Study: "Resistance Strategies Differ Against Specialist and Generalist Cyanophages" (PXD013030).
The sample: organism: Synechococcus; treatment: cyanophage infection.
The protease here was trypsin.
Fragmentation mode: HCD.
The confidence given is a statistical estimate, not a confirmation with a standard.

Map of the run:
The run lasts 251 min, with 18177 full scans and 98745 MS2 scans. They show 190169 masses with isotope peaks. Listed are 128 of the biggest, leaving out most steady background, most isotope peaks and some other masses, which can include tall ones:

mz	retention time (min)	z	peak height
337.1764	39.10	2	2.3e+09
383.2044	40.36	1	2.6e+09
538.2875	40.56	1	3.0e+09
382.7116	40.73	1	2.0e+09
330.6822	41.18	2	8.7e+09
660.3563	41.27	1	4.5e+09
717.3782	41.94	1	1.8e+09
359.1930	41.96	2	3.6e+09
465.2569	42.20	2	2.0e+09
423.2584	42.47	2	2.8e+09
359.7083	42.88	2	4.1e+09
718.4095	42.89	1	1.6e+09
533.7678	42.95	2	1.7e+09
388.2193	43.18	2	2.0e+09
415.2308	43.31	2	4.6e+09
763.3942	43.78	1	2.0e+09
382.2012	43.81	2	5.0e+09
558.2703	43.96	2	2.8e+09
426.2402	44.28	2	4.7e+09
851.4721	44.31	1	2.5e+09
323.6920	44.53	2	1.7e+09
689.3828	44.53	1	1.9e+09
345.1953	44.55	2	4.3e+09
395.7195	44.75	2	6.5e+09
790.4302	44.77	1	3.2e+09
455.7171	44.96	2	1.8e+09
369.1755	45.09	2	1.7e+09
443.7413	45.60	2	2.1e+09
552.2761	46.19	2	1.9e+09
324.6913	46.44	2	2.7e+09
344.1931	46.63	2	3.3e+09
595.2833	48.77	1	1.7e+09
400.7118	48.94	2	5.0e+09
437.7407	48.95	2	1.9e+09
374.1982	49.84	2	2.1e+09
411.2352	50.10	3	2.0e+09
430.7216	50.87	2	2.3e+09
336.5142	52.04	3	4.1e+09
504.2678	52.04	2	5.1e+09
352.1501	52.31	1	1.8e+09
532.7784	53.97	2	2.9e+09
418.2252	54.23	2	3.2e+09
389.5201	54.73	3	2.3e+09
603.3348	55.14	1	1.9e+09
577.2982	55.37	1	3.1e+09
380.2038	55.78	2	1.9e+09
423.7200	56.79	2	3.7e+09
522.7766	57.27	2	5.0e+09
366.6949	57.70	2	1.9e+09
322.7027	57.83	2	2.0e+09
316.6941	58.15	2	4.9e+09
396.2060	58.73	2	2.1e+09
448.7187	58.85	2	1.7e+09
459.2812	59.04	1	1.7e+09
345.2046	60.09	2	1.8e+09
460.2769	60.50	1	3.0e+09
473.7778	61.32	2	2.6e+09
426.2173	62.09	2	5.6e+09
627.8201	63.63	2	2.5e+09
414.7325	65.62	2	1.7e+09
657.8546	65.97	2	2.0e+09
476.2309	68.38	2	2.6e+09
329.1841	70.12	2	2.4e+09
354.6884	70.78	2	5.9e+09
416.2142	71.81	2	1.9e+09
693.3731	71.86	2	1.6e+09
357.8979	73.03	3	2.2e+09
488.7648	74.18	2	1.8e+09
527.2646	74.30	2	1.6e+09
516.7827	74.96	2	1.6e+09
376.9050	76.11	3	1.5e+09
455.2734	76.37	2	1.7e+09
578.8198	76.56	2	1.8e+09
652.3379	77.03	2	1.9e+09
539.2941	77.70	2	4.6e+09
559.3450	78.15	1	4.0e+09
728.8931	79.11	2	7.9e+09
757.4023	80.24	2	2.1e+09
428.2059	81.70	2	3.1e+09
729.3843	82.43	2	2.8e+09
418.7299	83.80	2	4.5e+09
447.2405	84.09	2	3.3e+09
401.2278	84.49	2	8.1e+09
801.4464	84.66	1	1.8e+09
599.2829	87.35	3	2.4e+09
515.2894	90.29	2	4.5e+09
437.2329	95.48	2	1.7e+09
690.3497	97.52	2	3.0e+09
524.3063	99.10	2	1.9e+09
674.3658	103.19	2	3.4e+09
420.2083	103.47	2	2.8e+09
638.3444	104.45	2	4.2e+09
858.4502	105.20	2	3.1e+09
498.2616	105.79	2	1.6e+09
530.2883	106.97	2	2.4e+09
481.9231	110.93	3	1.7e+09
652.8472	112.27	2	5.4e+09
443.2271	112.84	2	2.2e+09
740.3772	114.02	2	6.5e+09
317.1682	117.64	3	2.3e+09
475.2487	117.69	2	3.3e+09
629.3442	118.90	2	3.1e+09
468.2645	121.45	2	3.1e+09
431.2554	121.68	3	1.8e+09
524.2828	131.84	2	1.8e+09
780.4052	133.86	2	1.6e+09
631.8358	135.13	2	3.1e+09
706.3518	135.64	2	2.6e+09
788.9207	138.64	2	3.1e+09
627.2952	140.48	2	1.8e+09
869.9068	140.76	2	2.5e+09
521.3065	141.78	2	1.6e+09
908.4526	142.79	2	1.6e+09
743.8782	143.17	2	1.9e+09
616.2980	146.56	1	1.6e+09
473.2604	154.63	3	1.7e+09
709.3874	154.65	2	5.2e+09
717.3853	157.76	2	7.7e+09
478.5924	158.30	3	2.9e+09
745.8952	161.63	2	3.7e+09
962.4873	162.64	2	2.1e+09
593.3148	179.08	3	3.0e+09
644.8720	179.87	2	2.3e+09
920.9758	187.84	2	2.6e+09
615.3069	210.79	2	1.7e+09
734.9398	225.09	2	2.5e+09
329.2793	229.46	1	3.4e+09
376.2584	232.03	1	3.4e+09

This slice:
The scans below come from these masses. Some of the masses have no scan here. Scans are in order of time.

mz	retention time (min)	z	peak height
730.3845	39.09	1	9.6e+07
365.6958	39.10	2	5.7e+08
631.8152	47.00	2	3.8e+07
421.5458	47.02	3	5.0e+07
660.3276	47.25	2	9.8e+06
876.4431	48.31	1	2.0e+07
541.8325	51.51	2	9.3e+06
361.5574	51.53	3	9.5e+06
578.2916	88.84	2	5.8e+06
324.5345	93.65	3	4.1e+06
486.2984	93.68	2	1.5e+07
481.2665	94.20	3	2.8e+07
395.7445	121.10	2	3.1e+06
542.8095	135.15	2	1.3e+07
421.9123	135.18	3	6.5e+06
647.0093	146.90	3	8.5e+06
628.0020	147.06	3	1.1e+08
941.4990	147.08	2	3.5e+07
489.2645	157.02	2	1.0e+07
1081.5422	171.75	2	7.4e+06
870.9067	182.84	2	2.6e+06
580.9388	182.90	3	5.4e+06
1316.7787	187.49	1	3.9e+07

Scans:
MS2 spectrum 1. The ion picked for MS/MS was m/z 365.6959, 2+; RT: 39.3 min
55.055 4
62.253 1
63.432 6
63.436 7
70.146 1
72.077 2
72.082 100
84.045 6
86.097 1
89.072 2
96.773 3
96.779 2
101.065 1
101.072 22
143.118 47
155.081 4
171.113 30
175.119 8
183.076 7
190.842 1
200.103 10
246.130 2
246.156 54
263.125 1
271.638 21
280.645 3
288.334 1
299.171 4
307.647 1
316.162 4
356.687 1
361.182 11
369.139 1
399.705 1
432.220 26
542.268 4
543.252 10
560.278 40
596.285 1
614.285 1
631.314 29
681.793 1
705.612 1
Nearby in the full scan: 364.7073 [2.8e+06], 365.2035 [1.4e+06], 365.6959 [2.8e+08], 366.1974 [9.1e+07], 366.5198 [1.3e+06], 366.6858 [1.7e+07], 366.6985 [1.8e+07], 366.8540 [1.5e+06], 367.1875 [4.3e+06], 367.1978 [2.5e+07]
Marked peaks: V immonium 72.082; Q-NH3 immonium 84.045; Q immonium 101.072; a2+ 143.118; b2+ 171.113; y1+ 175.119; int(AQ) 200.103; y2+ 246.156; y5-H2O++ 271.638; y5++ 280.645; b3+ 299.171; y6-NH3++ 307.647; y6++ 316.162; prec-H2O++ 356.687; y3+ 361.182; y4+ 432.220; y5-H2O+ 542.268; y5-NH3+ 543.252; y5+ 560.278; y6-NH3+ 614.285; y6+ 631.314
Interpretation: VAQADAR
ID confidence: 99%

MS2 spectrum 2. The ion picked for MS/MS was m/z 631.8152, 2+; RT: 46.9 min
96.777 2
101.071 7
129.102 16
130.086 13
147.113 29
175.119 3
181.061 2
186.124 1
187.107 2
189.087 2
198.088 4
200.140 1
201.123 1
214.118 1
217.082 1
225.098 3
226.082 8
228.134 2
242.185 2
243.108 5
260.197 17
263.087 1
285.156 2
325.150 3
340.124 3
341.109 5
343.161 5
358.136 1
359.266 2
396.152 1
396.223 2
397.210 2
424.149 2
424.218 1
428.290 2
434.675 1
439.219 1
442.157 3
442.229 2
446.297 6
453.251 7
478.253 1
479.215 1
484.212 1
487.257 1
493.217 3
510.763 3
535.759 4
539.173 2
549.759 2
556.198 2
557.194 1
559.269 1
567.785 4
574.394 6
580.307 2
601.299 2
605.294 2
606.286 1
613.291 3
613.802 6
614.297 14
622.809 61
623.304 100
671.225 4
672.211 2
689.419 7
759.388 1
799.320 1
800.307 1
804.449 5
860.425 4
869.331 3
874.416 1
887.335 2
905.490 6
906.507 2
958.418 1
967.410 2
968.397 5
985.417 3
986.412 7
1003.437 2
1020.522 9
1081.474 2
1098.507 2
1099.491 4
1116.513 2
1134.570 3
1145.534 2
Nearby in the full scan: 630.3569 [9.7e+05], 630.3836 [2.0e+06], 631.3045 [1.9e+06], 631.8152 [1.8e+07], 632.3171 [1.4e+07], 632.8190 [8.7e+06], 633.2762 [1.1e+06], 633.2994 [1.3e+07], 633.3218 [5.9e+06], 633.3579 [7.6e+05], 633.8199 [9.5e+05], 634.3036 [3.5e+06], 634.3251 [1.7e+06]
Marked peaks: a1+ 101.071; y1-H2O+ 129.102; y1-NH3+ 130.086; y1+ 147.113; int(SV) 187.107; int(DT-CO) 189.087; int(DT) 217.082; b2-H2O+ 225.098; b2-NH3+ 226.082; y2-H2O+ 242.185; b2+ 243.108; y2+ 260.197; b3-H2O+ 340.124; b3-NH3+ 341.109; b3+ 358.136; y3+ 359.266; y4-H2O+ 428.290; b4-NH3+ 442.157; y4+ 446.297; y8++ 453.251; b9-H2O++ 493.217; y9++ 510.763; b10-H2O++ 549.759; b5-H2O+ 556.198; y10-NH3++ 559.269; y10++ 567.785; y5+ 574.394; prec-H2O++ 622.809; prec-NH3++ 623.304; b6-H2O+ 671.225; b6-NH3+ 672.211; y6+ 689.419; b7-H2O+ 799.320; b7-NH3+ 800.307; y7+ 804.449; b8-NH3+ 887.335; y8+ 905.490; b9-H2O+ 985.417; b9-NH3+ 986.412; b9+ 1003.437; y9+ 1020.522; b10-H2O+ 1098.507; b10-NH3+ 1099.491; b10+ 1116.513; y10+ 1134.570
Interpretation: QNDTDDKSVIK
ID confidence: 99%

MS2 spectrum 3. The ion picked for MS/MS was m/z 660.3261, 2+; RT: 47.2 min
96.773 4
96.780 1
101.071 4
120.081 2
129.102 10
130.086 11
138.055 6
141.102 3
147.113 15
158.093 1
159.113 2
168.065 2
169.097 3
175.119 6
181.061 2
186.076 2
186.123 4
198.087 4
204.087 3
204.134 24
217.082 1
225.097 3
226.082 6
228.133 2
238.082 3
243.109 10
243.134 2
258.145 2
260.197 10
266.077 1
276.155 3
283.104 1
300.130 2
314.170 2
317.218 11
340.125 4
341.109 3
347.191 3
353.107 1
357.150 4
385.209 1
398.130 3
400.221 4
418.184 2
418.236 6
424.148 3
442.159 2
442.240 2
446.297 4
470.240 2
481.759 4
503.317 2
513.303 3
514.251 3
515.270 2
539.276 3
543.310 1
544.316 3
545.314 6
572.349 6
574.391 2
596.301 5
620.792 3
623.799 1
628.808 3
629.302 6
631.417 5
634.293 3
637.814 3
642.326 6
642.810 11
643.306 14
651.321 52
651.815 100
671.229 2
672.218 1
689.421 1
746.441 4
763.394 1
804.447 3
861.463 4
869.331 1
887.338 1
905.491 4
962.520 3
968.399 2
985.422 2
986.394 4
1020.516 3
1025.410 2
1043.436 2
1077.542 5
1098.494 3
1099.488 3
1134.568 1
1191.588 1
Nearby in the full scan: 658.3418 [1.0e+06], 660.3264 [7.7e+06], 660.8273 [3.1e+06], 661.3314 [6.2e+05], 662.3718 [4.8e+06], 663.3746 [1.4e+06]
Marked peaks: a1+ 101.071; y1-H2O+ 186.123; y1+ 204.134; int(DT) 217.082; b2-H2O+ 225.097; b2-NH3+ 226.082; b2+ 243.109; y2+ 317.218; b3-H2O+ 340.125; b3-NH3+ 341.109; b4-NH3+ 442.159; y8++ 481.759; y4+ 503.317; y9++ 539.276; y10++ 596.301; y5+ 631.417; prec-H2O++ 651.321; prec-NH3++ 651.815; b6-H2O+ 671.229; b6-NH3+ 672.218; y6+ 746.441; y7+ 861.463; b8-NH3+ 887.338; y8+ 962.520; b9-H2O+ 985.422; y9+ 1077.542; b10-H2O+ 1098.494; b10-NH3+ 1099.488; y10+ 1191.588
Interpretation: QNDTDDKSVIK[+57.0215]
ID confidence: 40%
Runners-up: QNDTDDK[+57.0215]SVIK [15%]
Too few site-determining ions to place the modification firmly.

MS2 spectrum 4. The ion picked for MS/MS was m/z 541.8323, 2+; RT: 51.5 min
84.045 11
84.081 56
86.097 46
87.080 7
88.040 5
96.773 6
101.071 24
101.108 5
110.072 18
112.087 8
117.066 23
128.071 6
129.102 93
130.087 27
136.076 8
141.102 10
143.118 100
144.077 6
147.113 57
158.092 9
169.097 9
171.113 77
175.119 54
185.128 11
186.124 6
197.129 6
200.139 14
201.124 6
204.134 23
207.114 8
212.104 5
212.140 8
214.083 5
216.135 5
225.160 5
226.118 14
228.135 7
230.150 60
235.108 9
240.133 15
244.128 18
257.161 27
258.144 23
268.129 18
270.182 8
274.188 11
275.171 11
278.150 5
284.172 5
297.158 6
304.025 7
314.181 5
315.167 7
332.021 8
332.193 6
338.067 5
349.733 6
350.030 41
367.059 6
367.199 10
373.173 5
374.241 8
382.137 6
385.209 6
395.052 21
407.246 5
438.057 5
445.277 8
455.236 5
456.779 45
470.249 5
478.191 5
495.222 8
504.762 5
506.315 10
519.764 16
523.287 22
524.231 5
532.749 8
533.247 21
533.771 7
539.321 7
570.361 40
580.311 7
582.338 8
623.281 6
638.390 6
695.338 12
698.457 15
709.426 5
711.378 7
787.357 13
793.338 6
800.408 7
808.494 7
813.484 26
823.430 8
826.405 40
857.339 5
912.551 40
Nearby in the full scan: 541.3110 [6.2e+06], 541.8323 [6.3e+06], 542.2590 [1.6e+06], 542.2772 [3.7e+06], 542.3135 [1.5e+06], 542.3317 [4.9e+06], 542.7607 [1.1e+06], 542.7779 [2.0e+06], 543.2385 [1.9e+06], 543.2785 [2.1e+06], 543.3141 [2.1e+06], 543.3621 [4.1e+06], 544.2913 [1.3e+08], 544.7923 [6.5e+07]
Marked peaks: Q-NH3 immonium 84.045; K-NH3 immonium 84.081; D immonium 88.040; Q immonium 101.071; K immonium 101.108; y1-H2O+ 129.102; y1-NH3+ 130.087; a2+ 143.118; y1+ 147.113; b2+ 171.113; y2-H2O+ 257.161; y2-NH3+ 258.144; b3+ 270.182; y2+ 275.171; y6++ 349.733; b4-H2O+ 367.199; y3+ 374.241; b4+ 385.209; y7++ 407.246; y8++ 456.779; y9++ 506.315; y5+ 570.361; y6+ 698.457; b7+ 709.426; b8+ 808.494; y7+ 813.484; y8+ 912.551
Interpretation: AVVDKPVVQK
ID confidence: 99%

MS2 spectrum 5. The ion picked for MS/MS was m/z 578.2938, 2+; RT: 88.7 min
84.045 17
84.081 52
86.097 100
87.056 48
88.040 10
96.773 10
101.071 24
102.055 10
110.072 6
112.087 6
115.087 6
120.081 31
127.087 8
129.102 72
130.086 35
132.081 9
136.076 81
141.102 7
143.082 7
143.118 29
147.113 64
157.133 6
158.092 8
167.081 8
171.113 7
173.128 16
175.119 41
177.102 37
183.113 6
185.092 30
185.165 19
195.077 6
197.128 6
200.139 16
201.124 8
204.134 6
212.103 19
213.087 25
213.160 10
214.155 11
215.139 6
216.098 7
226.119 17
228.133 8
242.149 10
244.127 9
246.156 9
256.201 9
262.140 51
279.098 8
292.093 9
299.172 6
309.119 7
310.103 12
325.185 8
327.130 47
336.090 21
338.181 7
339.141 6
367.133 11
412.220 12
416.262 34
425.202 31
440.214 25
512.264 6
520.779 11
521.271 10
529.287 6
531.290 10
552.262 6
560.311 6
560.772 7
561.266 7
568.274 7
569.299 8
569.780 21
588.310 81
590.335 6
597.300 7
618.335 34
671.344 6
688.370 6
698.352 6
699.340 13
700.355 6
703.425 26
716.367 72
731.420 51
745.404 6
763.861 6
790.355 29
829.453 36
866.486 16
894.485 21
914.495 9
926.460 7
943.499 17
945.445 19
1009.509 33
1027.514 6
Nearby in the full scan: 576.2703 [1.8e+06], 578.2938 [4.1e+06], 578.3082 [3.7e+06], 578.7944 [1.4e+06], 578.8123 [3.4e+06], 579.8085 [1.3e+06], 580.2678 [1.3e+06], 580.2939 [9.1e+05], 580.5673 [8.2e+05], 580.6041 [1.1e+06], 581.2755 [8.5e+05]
Marked peaks: Q-NH3 immonium 84.045; L/I immonium 86.097; N immonium 87.056; a1+ 88.040; Q immonium 101.071; R-NH3 immonium 112.087; y1-NH3+ 158.092; y1+ 175.119; a2+ 185.092; b2-H2O+ 195.077; b2+ 213.087; int(GLA) 242.149; y2+ 246.156; int(LQG) 299.172; b3-H2O+ 309.119; b3-NH3+ 310.103; int(PNL) 325.185; b3+ 327.130; a4+ 412.220; y4+ 416.262; b4+ 440.214; y10-NH3++ 512.264; y10++ 520.779; y5+ 531.290; b5+ 568.274; prec-NH3++ 569.780; y6+ 588.310; y7-H2O+ 698.352; y7-NH3+ 699.340; y7+ 716.367; y8+ 829.453; y9+ 943.499
Interpretation: DPNLQGDGLAR
ID confidence: 99%

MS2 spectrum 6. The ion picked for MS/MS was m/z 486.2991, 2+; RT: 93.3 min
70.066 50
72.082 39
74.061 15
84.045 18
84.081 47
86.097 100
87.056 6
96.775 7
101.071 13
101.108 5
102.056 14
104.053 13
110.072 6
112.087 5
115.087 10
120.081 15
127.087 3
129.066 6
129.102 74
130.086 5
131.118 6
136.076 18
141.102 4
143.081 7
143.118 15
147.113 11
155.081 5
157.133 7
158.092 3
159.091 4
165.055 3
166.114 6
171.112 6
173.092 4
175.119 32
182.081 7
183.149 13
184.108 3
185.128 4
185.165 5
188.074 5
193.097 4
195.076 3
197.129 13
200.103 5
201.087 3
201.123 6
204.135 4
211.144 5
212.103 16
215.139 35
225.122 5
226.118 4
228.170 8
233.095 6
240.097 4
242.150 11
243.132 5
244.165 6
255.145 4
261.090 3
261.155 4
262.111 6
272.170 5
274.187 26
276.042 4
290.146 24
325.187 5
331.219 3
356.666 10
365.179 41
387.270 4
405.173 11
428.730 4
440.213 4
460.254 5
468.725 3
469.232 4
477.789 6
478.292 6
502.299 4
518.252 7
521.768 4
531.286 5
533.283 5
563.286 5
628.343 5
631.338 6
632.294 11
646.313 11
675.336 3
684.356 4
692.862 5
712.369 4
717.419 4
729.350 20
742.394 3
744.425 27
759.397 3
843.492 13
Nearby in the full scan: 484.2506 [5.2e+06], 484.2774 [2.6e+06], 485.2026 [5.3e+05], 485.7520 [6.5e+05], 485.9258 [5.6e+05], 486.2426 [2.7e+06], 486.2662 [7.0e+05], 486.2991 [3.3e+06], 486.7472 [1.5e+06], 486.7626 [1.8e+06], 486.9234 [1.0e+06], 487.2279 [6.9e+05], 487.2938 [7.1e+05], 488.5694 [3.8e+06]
Marked peaks: V immonium 72.082; E-H2O immonium 84.045; K-NH3 immonium 84.081; L/I immonium 86.097; a1+ 101.108; E immonium 102.056; R-NH3 immonium 112.087; y1-NH3+ 158.092; y1+ 175.119; b2-NH3+ 211.144; b2+ 228.170; y2+ 274.187; y3+ 387.270; prec-NH3++ 477.789; prec-NH3++ 13C 478.292; y4+ 502.299; y5+ 631.338; y6+ 744.425; y7+ 843.492
Interpretation: KVLEDLVR
ID confidence: 99%

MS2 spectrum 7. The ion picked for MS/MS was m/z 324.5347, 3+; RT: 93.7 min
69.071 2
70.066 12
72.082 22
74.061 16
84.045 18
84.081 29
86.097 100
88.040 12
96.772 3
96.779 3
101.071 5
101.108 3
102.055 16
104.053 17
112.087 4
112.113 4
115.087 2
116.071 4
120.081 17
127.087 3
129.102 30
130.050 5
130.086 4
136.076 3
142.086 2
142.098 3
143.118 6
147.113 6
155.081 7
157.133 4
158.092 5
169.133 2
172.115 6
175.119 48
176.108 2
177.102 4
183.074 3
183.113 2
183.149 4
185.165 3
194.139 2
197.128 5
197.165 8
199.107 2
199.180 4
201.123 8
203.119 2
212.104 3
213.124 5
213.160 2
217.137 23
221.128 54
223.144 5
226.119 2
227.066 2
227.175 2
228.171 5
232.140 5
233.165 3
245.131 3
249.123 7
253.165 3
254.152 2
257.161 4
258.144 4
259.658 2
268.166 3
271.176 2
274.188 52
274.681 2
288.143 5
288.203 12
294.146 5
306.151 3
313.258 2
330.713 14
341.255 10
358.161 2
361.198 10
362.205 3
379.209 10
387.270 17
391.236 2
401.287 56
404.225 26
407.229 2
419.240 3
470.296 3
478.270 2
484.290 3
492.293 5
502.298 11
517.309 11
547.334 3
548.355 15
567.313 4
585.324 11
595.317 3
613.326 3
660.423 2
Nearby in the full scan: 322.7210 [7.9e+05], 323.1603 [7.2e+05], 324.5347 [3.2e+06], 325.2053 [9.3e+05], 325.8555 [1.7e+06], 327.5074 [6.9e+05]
The same neutral mass as scan 6, in a different charge state and at about the same time. The peaks in common include that scan's b2+, y1+, y2+, y3+ and y4+.
Marked peaks: V immonium 72.082; E-H2O immonium 84.045; K-NH3 immonium 84.081; L/I immonium 86.097; D immonium 88.040; a1+ 101.108; E immonium 102.055; R-NH3 immonium 112.087; y1-NH3+ 158.092; y1+ 175.119; y3++ 194.139; b2+ 228.171; y2-NH3+ 257.161; y2+ 274.188; a3+ 313.258; b3+ 341.255; int(LED) 358.161; y3+ 387.270; b4+ 470.296; y4-H2O+ 484.290; y4+ 502.298; b5-H2O+ 567.313; b5+ 585.324; y5-H2O+ 613.326
Interpretation: KVLEDLVR
ID confidence: 99%

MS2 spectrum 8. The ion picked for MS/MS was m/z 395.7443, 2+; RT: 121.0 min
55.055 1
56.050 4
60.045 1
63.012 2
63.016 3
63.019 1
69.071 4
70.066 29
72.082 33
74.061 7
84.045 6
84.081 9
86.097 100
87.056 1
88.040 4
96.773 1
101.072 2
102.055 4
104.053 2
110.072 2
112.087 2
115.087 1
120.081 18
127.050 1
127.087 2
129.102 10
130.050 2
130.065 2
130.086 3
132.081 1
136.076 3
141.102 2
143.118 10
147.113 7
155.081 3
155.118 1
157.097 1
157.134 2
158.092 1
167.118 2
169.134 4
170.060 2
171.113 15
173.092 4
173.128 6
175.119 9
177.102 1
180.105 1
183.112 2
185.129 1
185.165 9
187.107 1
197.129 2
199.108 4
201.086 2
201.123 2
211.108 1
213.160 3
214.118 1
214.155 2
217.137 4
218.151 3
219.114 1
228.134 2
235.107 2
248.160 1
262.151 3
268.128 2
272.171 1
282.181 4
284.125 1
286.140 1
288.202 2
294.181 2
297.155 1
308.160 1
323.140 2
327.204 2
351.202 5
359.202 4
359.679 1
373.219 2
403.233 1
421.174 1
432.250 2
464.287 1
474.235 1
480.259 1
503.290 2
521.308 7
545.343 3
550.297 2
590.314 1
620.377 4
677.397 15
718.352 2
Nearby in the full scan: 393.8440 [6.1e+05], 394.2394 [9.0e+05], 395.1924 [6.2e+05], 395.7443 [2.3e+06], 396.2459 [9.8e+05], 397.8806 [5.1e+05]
Marked peaks: V immonium 72.082; K-NH3 immonium 84.081; L/I immonium 86.097; F immonium 120.081; y1-H2O+ 129.102; y1-NH3+ 130.086; a2+ 143.118; y1+ 147.113; int(GV) 157.097; b2+ 171.113; int(GVG) 214.118; int(GIG) 228.134; y2+ 294.181; b4+ 327.204; y3+ 351.202; y4+ 464.287; y5+ 521.308; y6+ 620.377; y7+ 677.397
Interpretation: IGVGIGFK
ID confidence: 99%

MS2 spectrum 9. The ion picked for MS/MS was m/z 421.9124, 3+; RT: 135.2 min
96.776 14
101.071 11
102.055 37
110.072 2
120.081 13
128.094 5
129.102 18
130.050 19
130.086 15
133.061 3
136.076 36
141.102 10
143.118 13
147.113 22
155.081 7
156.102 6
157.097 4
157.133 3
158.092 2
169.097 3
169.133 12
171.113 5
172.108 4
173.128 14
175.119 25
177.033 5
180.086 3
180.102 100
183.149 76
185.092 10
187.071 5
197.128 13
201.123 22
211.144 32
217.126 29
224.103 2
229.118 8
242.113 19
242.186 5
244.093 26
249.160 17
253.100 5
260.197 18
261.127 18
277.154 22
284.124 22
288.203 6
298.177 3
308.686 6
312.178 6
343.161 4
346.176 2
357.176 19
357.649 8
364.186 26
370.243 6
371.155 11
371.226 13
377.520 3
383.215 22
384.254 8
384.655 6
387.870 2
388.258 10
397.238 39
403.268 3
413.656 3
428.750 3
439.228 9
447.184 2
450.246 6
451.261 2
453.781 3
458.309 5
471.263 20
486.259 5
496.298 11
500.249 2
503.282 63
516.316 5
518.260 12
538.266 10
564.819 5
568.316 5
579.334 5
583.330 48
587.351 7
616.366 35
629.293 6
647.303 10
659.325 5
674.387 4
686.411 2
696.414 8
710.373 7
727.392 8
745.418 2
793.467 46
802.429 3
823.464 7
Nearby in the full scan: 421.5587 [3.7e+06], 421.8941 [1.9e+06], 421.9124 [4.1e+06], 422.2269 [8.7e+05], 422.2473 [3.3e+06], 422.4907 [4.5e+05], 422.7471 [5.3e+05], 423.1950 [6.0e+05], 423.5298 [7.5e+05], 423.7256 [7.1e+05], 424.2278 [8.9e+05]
Marked peaks: H immonium 110.072; y1-NH3+ 158.092; y1+ 175.119; b2-CH4SO+ 197.128; b2+ 261.127; y2+ 312.178; y3+ 383.215; y7++ 397.238; y8++ 453.781; b4+ 471.263; y4+ 496.298; b5+ 568.316; y5+ 583.330; y6+ 696.414; y7+ 793.467
Interpretation: LM[+15.9949]PLPISLAHR
ID confidence: 99%

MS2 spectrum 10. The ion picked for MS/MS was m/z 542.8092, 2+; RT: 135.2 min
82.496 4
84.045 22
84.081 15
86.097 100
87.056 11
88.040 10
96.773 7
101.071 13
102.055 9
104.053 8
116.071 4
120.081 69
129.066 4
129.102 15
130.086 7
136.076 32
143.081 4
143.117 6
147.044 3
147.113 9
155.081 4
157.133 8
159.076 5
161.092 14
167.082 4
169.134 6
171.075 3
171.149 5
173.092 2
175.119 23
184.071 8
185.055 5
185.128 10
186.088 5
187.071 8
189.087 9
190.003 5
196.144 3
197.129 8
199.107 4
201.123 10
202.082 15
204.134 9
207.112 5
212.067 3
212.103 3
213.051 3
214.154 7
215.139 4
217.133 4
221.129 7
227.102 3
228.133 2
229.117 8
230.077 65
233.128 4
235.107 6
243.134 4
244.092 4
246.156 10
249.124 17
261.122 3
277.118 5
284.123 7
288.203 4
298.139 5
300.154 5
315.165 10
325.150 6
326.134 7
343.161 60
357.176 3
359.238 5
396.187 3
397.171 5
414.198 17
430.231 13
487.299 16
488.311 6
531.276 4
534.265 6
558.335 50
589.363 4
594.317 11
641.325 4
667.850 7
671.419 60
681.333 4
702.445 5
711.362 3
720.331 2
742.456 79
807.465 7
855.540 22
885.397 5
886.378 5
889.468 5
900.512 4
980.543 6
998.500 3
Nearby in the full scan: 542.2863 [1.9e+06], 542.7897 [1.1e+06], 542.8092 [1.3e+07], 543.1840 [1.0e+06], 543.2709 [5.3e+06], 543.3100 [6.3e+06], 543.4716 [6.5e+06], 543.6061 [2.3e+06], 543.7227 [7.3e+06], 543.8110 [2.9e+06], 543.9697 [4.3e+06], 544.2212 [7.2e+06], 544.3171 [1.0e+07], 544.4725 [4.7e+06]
Marked peaks: Q-NH3 immonium 84.045; L/I immonium 86.097; a1+ 87.056; D immonium 88.040; Q immonium 101.071; int(LA-CO) 157.133; y1+ 175.119; int(LA) 185.128; int(DL-CO) 201.123; a2+ 202.082; b2-H2O+ 212.067; b2-NH3+ 213.051; int(DL) 229.117; b2+ 230.077; y2+ 246.156; int(DLA) 300.154; a3+ 315.165; b3-H2O+ 325.150; b3-NH3+ 326.134; b3+ 343.161; y3+ 359.238; b4-H2O+ 396.187; b4-NH3+ 397.171; b4+ 414.198; y4+ 487.299; y5+ 558.335; y6+ 671.419; y7+ 742.456; y8+ 855.540
Interpretation: NDLALAQLAR
ID confidence: 99%

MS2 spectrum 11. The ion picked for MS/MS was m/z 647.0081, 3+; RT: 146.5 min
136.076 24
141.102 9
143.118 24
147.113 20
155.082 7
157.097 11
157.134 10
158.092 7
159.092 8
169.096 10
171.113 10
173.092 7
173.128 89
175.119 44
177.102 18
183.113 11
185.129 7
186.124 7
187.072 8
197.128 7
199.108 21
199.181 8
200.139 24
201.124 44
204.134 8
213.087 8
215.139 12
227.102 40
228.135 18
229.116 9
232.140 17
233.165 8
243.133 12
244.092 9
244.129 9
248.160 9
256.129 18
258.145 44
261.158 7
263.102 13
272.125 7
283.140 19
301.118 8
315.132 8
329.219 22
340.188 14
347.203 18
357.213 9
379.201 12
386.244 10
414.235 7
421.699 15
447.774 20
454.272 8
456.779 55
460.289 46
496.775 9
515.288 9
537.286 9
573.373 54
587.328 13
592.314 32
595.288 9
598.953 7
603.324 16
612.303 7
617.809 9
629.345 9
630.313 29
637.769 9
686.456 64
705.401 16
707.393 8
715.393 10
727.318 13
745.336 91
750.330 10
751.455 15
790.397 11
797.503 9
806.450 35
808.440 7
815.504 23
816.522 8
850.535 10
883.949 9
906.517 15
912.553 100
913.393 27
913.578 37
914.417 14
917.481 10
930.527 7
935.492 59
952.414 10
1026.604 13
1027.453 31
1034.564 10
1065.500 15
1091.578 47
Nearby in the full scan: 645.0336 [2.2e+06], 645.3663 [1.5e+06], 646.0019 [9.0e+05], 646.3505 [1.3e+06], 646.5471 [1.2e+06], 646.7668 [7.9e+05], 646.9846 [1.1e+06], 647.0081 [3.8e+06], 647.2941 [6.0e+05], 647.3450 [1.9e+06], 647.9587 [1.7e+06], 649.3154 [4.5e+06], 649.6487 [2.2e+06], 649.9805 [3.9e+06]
Marked peaks: y1-NH3+ 158.092; y1+ 175.119; b2-NH3+ 256.129; b4++ 258.145; int(PAN) 283.140; int(PEL) 340.188; y3+ 347.203; b3+ 386.244; b7++ 421.699; y8-H2O++ 447.774; y8++ 456.779; y4+ 460.289; b4+ 515.288; y5+ 573.373; b5-H2O+ 612.303; b5+ 630.313; y6+ 686.456; b6+ 745.336; y7+ 815.504; y8+ 912.553; y9+ 1026.604
Interpretation: [+57.0215]-SKLEDDPANPELILTAR
ID confidence: 55%
Runners-up: SKLE[+57.0215]DDPANPELILTAR [10%]; SK[+57.0215]LEDDPANPELILTAR [5%]
Too few site-determining ions to place the modification firmly.

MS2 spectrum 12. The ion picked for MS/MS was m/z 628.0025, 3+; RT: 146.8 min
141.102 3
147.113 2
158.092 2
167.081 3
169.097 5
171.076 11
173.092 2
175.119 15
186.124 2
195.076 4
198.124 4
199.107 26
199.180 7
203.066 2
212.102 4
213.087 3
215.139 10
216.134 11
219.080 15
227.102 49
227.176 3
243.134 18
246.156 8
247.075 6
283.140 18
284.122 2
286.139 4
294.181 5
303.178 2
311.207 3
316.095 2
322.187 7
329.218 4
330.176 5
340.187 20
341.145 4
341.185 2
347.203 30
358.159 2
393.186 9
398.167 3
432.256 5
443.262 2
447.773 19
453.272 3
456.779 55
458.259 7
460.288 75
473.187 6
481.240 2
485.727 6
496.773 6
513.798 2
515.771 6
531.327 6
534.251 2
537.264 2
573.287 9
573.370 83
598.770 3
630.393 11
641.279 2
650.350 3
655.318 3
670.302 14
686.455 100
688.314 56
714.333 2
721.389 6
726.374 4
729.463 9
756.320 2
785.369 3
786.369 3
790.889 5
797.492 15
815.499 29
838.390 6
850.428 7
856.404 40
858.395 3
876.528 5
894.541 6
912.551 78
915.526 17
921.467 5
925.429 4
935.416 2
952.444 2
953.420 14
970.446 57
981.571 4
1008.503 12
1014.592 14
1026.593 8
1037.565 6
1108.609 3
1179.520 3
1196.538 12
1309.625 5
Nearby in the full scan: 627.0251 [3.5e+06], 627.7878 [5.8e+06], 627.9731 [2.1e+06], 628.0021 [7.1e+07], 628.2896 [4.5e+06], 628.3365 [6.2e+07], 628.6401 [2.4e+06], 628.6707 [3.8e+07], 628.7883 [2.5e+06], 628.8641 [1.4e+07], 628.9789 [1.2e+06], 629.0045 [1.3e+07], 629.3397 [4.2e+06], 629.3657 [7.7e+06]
Marked peaks: int(PA-CO) 141.102; y1-NH3+ 158.092; int(PA) 169.097; int(TA) 173.092; y1+ 175.119; b2-H2O+ 198.124; b2-NH3+ 199.107; int(LI-CO) 199.180; int(NP) 212.102; int(DP) 213.087; int(LT) 215.139; b2+ 216.134; int(PE) 227.102; int(LI) 227.176; y2+ 246.156; int(PAN) 283.140; int(DPA) 284.122; b3-H2O+ 311.207; b3+ 329.218; y3-NH3+ 330.176; int(PEL) 340.187; int(NPE) 341.145; y3+ 347.203; int(LED) 358.159; b7++ 393.186; int(DPAN) 398.167; y4-NH3+ 443.262; y8-H2O++ 447.773; int(PELI) 453.272; y8++ 456.779; b4+ 458.259; y4+ 460.288; int(LEDD) 473.187; b9++ 485.727; y9++ 513.798; b10++ 534.251; b5+ 573.287; y5+ 573.370; b11++ 598.770; b12++ 655.318; b6-H2O+ 670.302; y6+ 686.455; b6+ 688.314; b7+ 785.369; y7-H2O+ 797.492; y7+ 815.499; b8-H2O+ 838.390; b8+ 856.404; y8-H2O+ 894.541; y8+ 912.551; b9-H2O+ 952.444; b9-NH3+ 953.420; b9+ 970.446; y9+ 1026.593; b11-NH3+ 1179.520; b11+ 1196.538; b12+ 1309.625
Interpretation: SKLEDDPANPELILTAR
ID confidence: 99%
Apparently also in the isolation window: LEVGEVVVGTVR/2 at m/z 628.87, with b2+ 243.134; y4+ 432.256; y5+ 531.327; y6+ 630.393; y7+ 729.463; y9+ 915.526; y10+ 1014.592

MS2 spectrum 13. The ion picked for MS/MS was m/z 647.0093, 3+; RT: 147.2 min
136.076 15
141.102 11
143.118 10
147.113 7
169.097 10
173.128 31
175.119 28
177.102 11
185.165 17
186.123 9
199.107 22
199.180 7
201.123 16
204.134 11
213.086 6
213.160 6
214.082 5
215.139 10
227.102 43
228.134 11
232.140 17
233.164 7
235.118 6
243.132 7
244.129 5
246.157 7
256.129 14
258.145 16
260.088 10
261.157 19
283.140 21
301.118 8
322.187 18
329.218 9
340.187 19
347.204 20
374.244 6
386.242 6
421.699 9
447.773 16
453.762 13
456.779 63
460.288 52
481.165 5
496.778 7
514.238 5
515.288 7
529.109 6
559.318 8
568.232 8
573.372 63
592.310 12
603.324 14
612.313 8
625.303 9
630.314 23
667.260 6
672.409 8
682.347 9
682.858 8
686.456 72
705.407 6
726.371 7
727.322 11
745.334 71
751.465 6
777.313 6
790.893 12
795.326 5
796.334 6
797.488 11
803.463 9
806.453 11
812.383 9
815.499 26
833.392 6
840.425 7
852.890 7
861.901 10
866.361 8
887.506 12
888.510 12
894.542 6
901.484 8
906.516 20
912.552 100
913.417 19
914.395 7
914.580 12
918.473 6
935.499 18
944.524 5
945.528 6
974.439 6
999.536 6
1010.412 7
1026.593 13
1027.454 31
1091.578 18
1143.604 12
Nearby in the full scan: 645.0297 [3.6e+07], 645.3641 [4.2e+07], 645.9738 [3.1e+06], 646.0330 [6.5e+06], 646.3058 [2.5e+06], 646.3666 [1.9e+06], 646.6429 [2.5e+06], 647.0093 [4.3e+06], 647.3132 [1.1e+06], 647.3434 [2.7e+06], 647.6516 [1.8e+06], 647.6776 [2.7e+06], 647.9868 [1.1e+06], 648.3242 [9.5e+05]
Marked peaks: int(PA-CO) 141.102; int(PA) 169.097; y1+ 175.119; int(PE-CO) 199.107; int(DP) 213.086; int(LT) 215.139; int(PE) 227.102; int(LE) 243.132; y2+ 246.157; b2-NH3+ 256.129; b4++ 258.145; int(PAN) 283.140; int(PEL) 340.187; y3+ 347.204; b3+ 386.242; b7++ 421.699; y8-H2O++ 447.773; y8++ 456.779; y4+ 460.288; b9++ 514.238; b4+ 515.288; y5+ 573.372; b5+ 630.314; y6+ 686.456; b6-H2O+ 727.322; b6+ 745.334; y7-H2O+ 797.488; y7+ 815.499; y8-H2O+ 894.542; y8+ 912.552; y9+ 1026.593
Interpretation: [+57.0215]-SKLEDDPANPELILTAR
ID confidence: 45%
Runners-up: SK[+57.0215]LEDDPANPELILTAR [10%]; SKLE[+57.0215]DDPANPELILTAR [10%]
Too few site-determining ions to place the modification firmly.

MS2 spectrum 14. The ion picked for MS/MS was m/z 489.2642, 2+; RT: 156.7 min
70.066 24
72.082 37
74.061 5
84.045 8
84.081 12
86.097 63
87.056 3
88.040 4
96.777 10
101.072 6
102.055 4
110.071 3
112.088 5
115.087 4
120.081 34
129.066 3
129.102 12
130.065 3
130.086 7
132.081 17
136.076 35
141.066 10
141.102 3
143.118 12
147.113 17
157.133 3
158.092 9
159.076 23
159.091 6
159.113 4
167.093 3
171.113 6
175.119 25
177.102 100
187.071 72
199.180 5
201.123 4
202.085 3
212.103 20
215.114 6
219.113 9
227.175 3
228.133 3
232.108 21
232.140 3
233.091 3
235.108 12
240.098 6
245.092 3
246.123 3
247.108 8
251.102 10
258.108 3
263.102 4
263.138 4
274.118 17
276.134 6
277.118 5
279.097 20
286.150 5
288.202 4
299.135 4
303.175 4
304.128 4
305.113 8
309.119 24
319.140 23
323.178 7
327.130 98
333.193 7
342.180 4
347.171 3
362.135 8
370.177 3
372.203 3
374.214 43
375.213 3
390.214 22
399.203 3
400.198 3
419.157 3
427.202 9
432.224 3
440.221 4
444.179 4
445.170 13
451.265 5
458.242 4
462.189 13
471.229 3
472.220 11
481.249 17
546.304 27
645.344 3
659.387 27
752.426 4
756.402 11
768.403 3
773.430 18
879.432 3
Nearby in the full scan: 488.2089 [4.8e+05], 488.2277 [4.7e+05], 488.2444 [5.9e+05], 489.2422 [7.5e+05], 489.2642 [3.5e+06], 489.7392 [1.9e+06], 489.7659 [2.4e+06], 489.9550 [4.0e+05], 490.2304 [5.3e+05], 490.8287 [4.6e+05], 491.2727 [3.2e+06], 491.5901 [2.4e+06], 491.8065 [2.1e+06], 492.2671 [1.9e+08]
Marked peaks: V immonium 72.082; K-NH3 immonium 84.081; L/I immonium 86.097; N immonium 87.056; F immonium 120.081; y1-H2O+ 129.102; y1-NH3+ 130.086; y1+ 147.113; W immonium 159.091; a1+ 177.102; b2+ 319.140; y2+ 333.193; y3-H2O+ 372.203; y3+ 390.214; int(GVGW) 400.198; b3+ 432.224; b4-NH3+ 472.220; y5+ 546.304; y6+ 659.387; y7-NH3+ 756.402; y7+ 773.430
Interpretation: [+57.0215]-FNLGVGWK
ID confidence: 90%

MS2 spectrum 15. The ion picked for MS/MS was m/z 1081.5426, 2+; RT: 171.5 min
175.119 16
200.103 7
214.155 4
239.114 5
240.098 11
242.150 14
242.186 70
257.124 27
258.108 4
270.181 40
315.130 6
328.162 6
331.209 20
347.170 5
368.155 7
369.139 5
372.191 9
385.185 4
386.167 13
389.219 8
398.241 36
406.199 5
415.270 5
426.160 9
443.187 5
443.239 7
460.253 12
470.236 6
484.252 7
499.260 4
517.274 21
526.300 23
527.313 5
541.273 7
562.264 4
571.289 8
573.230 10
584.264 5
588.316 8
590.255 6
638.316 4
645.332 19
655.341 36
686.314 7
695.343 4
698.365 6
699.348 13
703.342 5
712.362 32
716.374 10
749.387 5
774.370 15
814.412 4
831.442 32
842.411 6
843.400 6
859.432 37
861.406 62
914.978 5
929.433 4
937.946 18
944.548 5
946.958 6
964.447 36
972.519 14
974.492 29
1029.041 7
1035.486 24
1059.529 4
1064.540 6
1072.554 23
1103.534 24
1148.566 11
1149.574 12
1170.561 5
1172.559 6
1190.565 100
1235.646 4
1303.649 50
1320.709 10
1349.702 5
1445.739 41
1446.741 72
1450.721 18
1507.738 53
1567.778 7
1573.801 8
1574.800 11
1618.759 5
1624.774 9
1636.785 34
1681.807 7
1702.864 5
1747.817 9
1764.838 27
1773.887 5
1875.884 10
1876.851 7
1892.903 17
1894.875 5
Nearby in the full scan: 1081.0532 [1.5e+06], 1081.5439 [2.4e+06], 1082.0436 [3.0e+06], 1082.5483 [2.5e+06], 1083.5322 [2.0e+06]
Marked peaks: y1+ 175.119; int(LQ-CO) 214.155; int(QE-H2O) 240.098; int(LQ) 242.150; a2+ 242.186; int(QQ) 257.124; int(QE) 258.108; b2+ 270.181; int(QEG) 315.130; y3+ 331.209; int(QQE-H2O) 368.155; int(QQE) 386.167; b3+ 398.241; int(QQEG) 443.187; y4+ 460.253; y5-H2O+ 499.260; y5+ 517.274; b4+ 526.300; b5-NH3+ 638.316; y6+ 645.332; b5+ 655.341; b6-NH3+ 695.343; b6+ 712.362; y7+ 774.370; a7+ 831.442; b7-NH3+ 842.411; y8-H2O+ 843.400; b7+ 859.432; y8+ 861.406; y17-H2O++ 937.946; y17++ 946.958; b8+ 972.519; y9+ 974.492; y10+ 1103.534; y11-H2O+ 1172.559; y11+ 1190.565; y12+ 1303.649; y13+ 1450.721; y14+ 1507.738; y15-H2O+ 1618.759; y15+ 1636.785; y16-NH3+ 1747.817; y16+ 1764.838; y17-NH3+ 1875.884; y17+ 1892.903
Interpretation: [+57.0215]-VLQQEGFISEISEQGEGVR
ID confidence: 65%

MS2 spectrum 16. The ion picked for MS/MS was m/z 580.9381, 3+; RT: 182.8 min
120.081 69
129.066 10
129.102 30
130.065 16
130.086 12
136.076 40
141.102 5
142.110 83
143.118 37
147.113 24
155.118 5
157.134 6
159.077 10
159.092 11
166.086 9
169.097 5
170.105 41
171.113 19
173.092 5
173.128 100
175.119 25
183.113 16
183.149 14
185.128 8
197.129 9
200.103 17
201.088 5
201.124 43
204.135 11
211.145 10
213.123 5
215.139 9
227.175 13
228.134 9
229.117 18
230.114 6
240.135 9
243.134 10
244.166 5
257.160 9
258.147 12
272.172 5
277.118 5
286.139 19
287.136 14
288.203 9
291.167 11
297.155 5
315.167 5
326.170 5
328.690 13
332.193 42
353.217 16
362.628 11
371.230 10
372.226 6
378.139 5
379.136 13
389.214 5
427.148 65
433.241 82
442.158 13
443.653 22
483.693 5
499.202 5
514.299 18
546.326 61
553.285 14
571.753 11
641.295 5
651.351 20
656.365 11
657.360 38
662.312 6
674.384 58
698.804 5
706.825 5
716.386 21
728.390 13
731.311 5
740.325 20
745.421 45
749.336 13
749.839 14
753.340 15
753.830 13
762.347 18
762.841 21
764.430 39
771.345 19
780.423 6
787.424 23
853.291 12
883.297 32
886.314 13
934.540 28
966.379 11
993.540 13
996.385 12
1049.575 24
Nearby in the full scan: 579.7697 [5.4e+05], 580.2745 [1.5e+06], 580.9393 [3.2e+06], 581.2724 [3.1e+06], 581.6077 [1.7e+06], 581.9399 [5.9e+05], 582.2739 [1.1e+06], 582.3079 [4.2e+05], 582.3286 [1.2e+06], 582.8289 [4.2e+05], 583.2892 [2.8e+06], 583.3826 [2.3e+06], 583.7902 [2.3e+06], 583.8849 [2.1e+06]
Marked peaks: y1-H2O+ 129.102; y1-NH3+ 130.086; y1+ 147.113; a2+ 173.128; b2-H2O+ 183.113; b2+ 201.124; y2-H2O+ 257.160; y2-NH3+ 258.147; int(TGQ) 287.136; y3-NH3+ 315.167; y6-H2O++ 328.690; y3+ 332.193; y4+ 433.241; y5+ 546.326; y6-NH3+ 657.360; y6+ 674.384; y7-NH3+ 728.390; y7+ 745.421; b8+ 883.297; b9+ 996.385
Interpretation: SLEASVNELAQITGQK with an iron(III) ion in place of three protons (+52.911 Da) (unlocalised)
ID confidence: 90%

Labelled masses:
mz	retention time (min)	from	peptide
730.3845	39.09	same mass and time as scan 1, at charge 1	VAQADAR
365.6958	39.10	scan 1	VAQADAR
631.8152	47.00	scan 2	QNDTDDKSVIK
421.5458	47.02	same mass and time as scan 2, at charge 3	QNDTDDKSVIK
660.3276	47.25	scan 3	QNDTDDKSVIK[+57.0215] (only a guess)
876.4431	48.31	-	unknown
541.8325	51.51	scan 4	AVVDKPVVQK
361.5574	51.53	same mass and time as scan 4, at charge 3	AVVDKPVVQK
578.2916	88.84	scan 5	DPNLQGDGLAR
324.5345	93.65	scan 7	KVLEDLVR
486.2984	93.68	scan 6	KVLEDLVR
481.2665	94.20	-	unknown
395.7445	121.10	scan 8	IGVGIGFK
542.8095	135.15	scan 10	NDLALAQLAR
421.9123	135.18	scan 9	LM[+15.9949]PLPISLAHR
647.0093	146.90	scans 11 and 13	[+57.0215]-SKLEDDPANPELILTAR (uncertain)
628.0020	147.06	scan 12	SKLEDDPANPELILTAR
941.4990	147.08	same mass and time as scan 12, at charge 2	SKLEDDPANPELILTAR
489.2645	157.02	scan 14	[+57.0215]-FNLGVGWK
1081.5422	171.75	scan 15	[+57.0215]-VLQQEGFISEISEQGEGVR (uncertain)
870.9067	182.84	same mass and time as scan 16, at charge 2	SLEASVNELAQITGQK with an iron(III) ion in place of three protons (+52.911 Da) (unlocalised)
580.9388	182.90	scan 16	SLEASVNELAQITGQK and an iron(III) ion in place of three protons (+52.911 Da), position not fixed by the fragments
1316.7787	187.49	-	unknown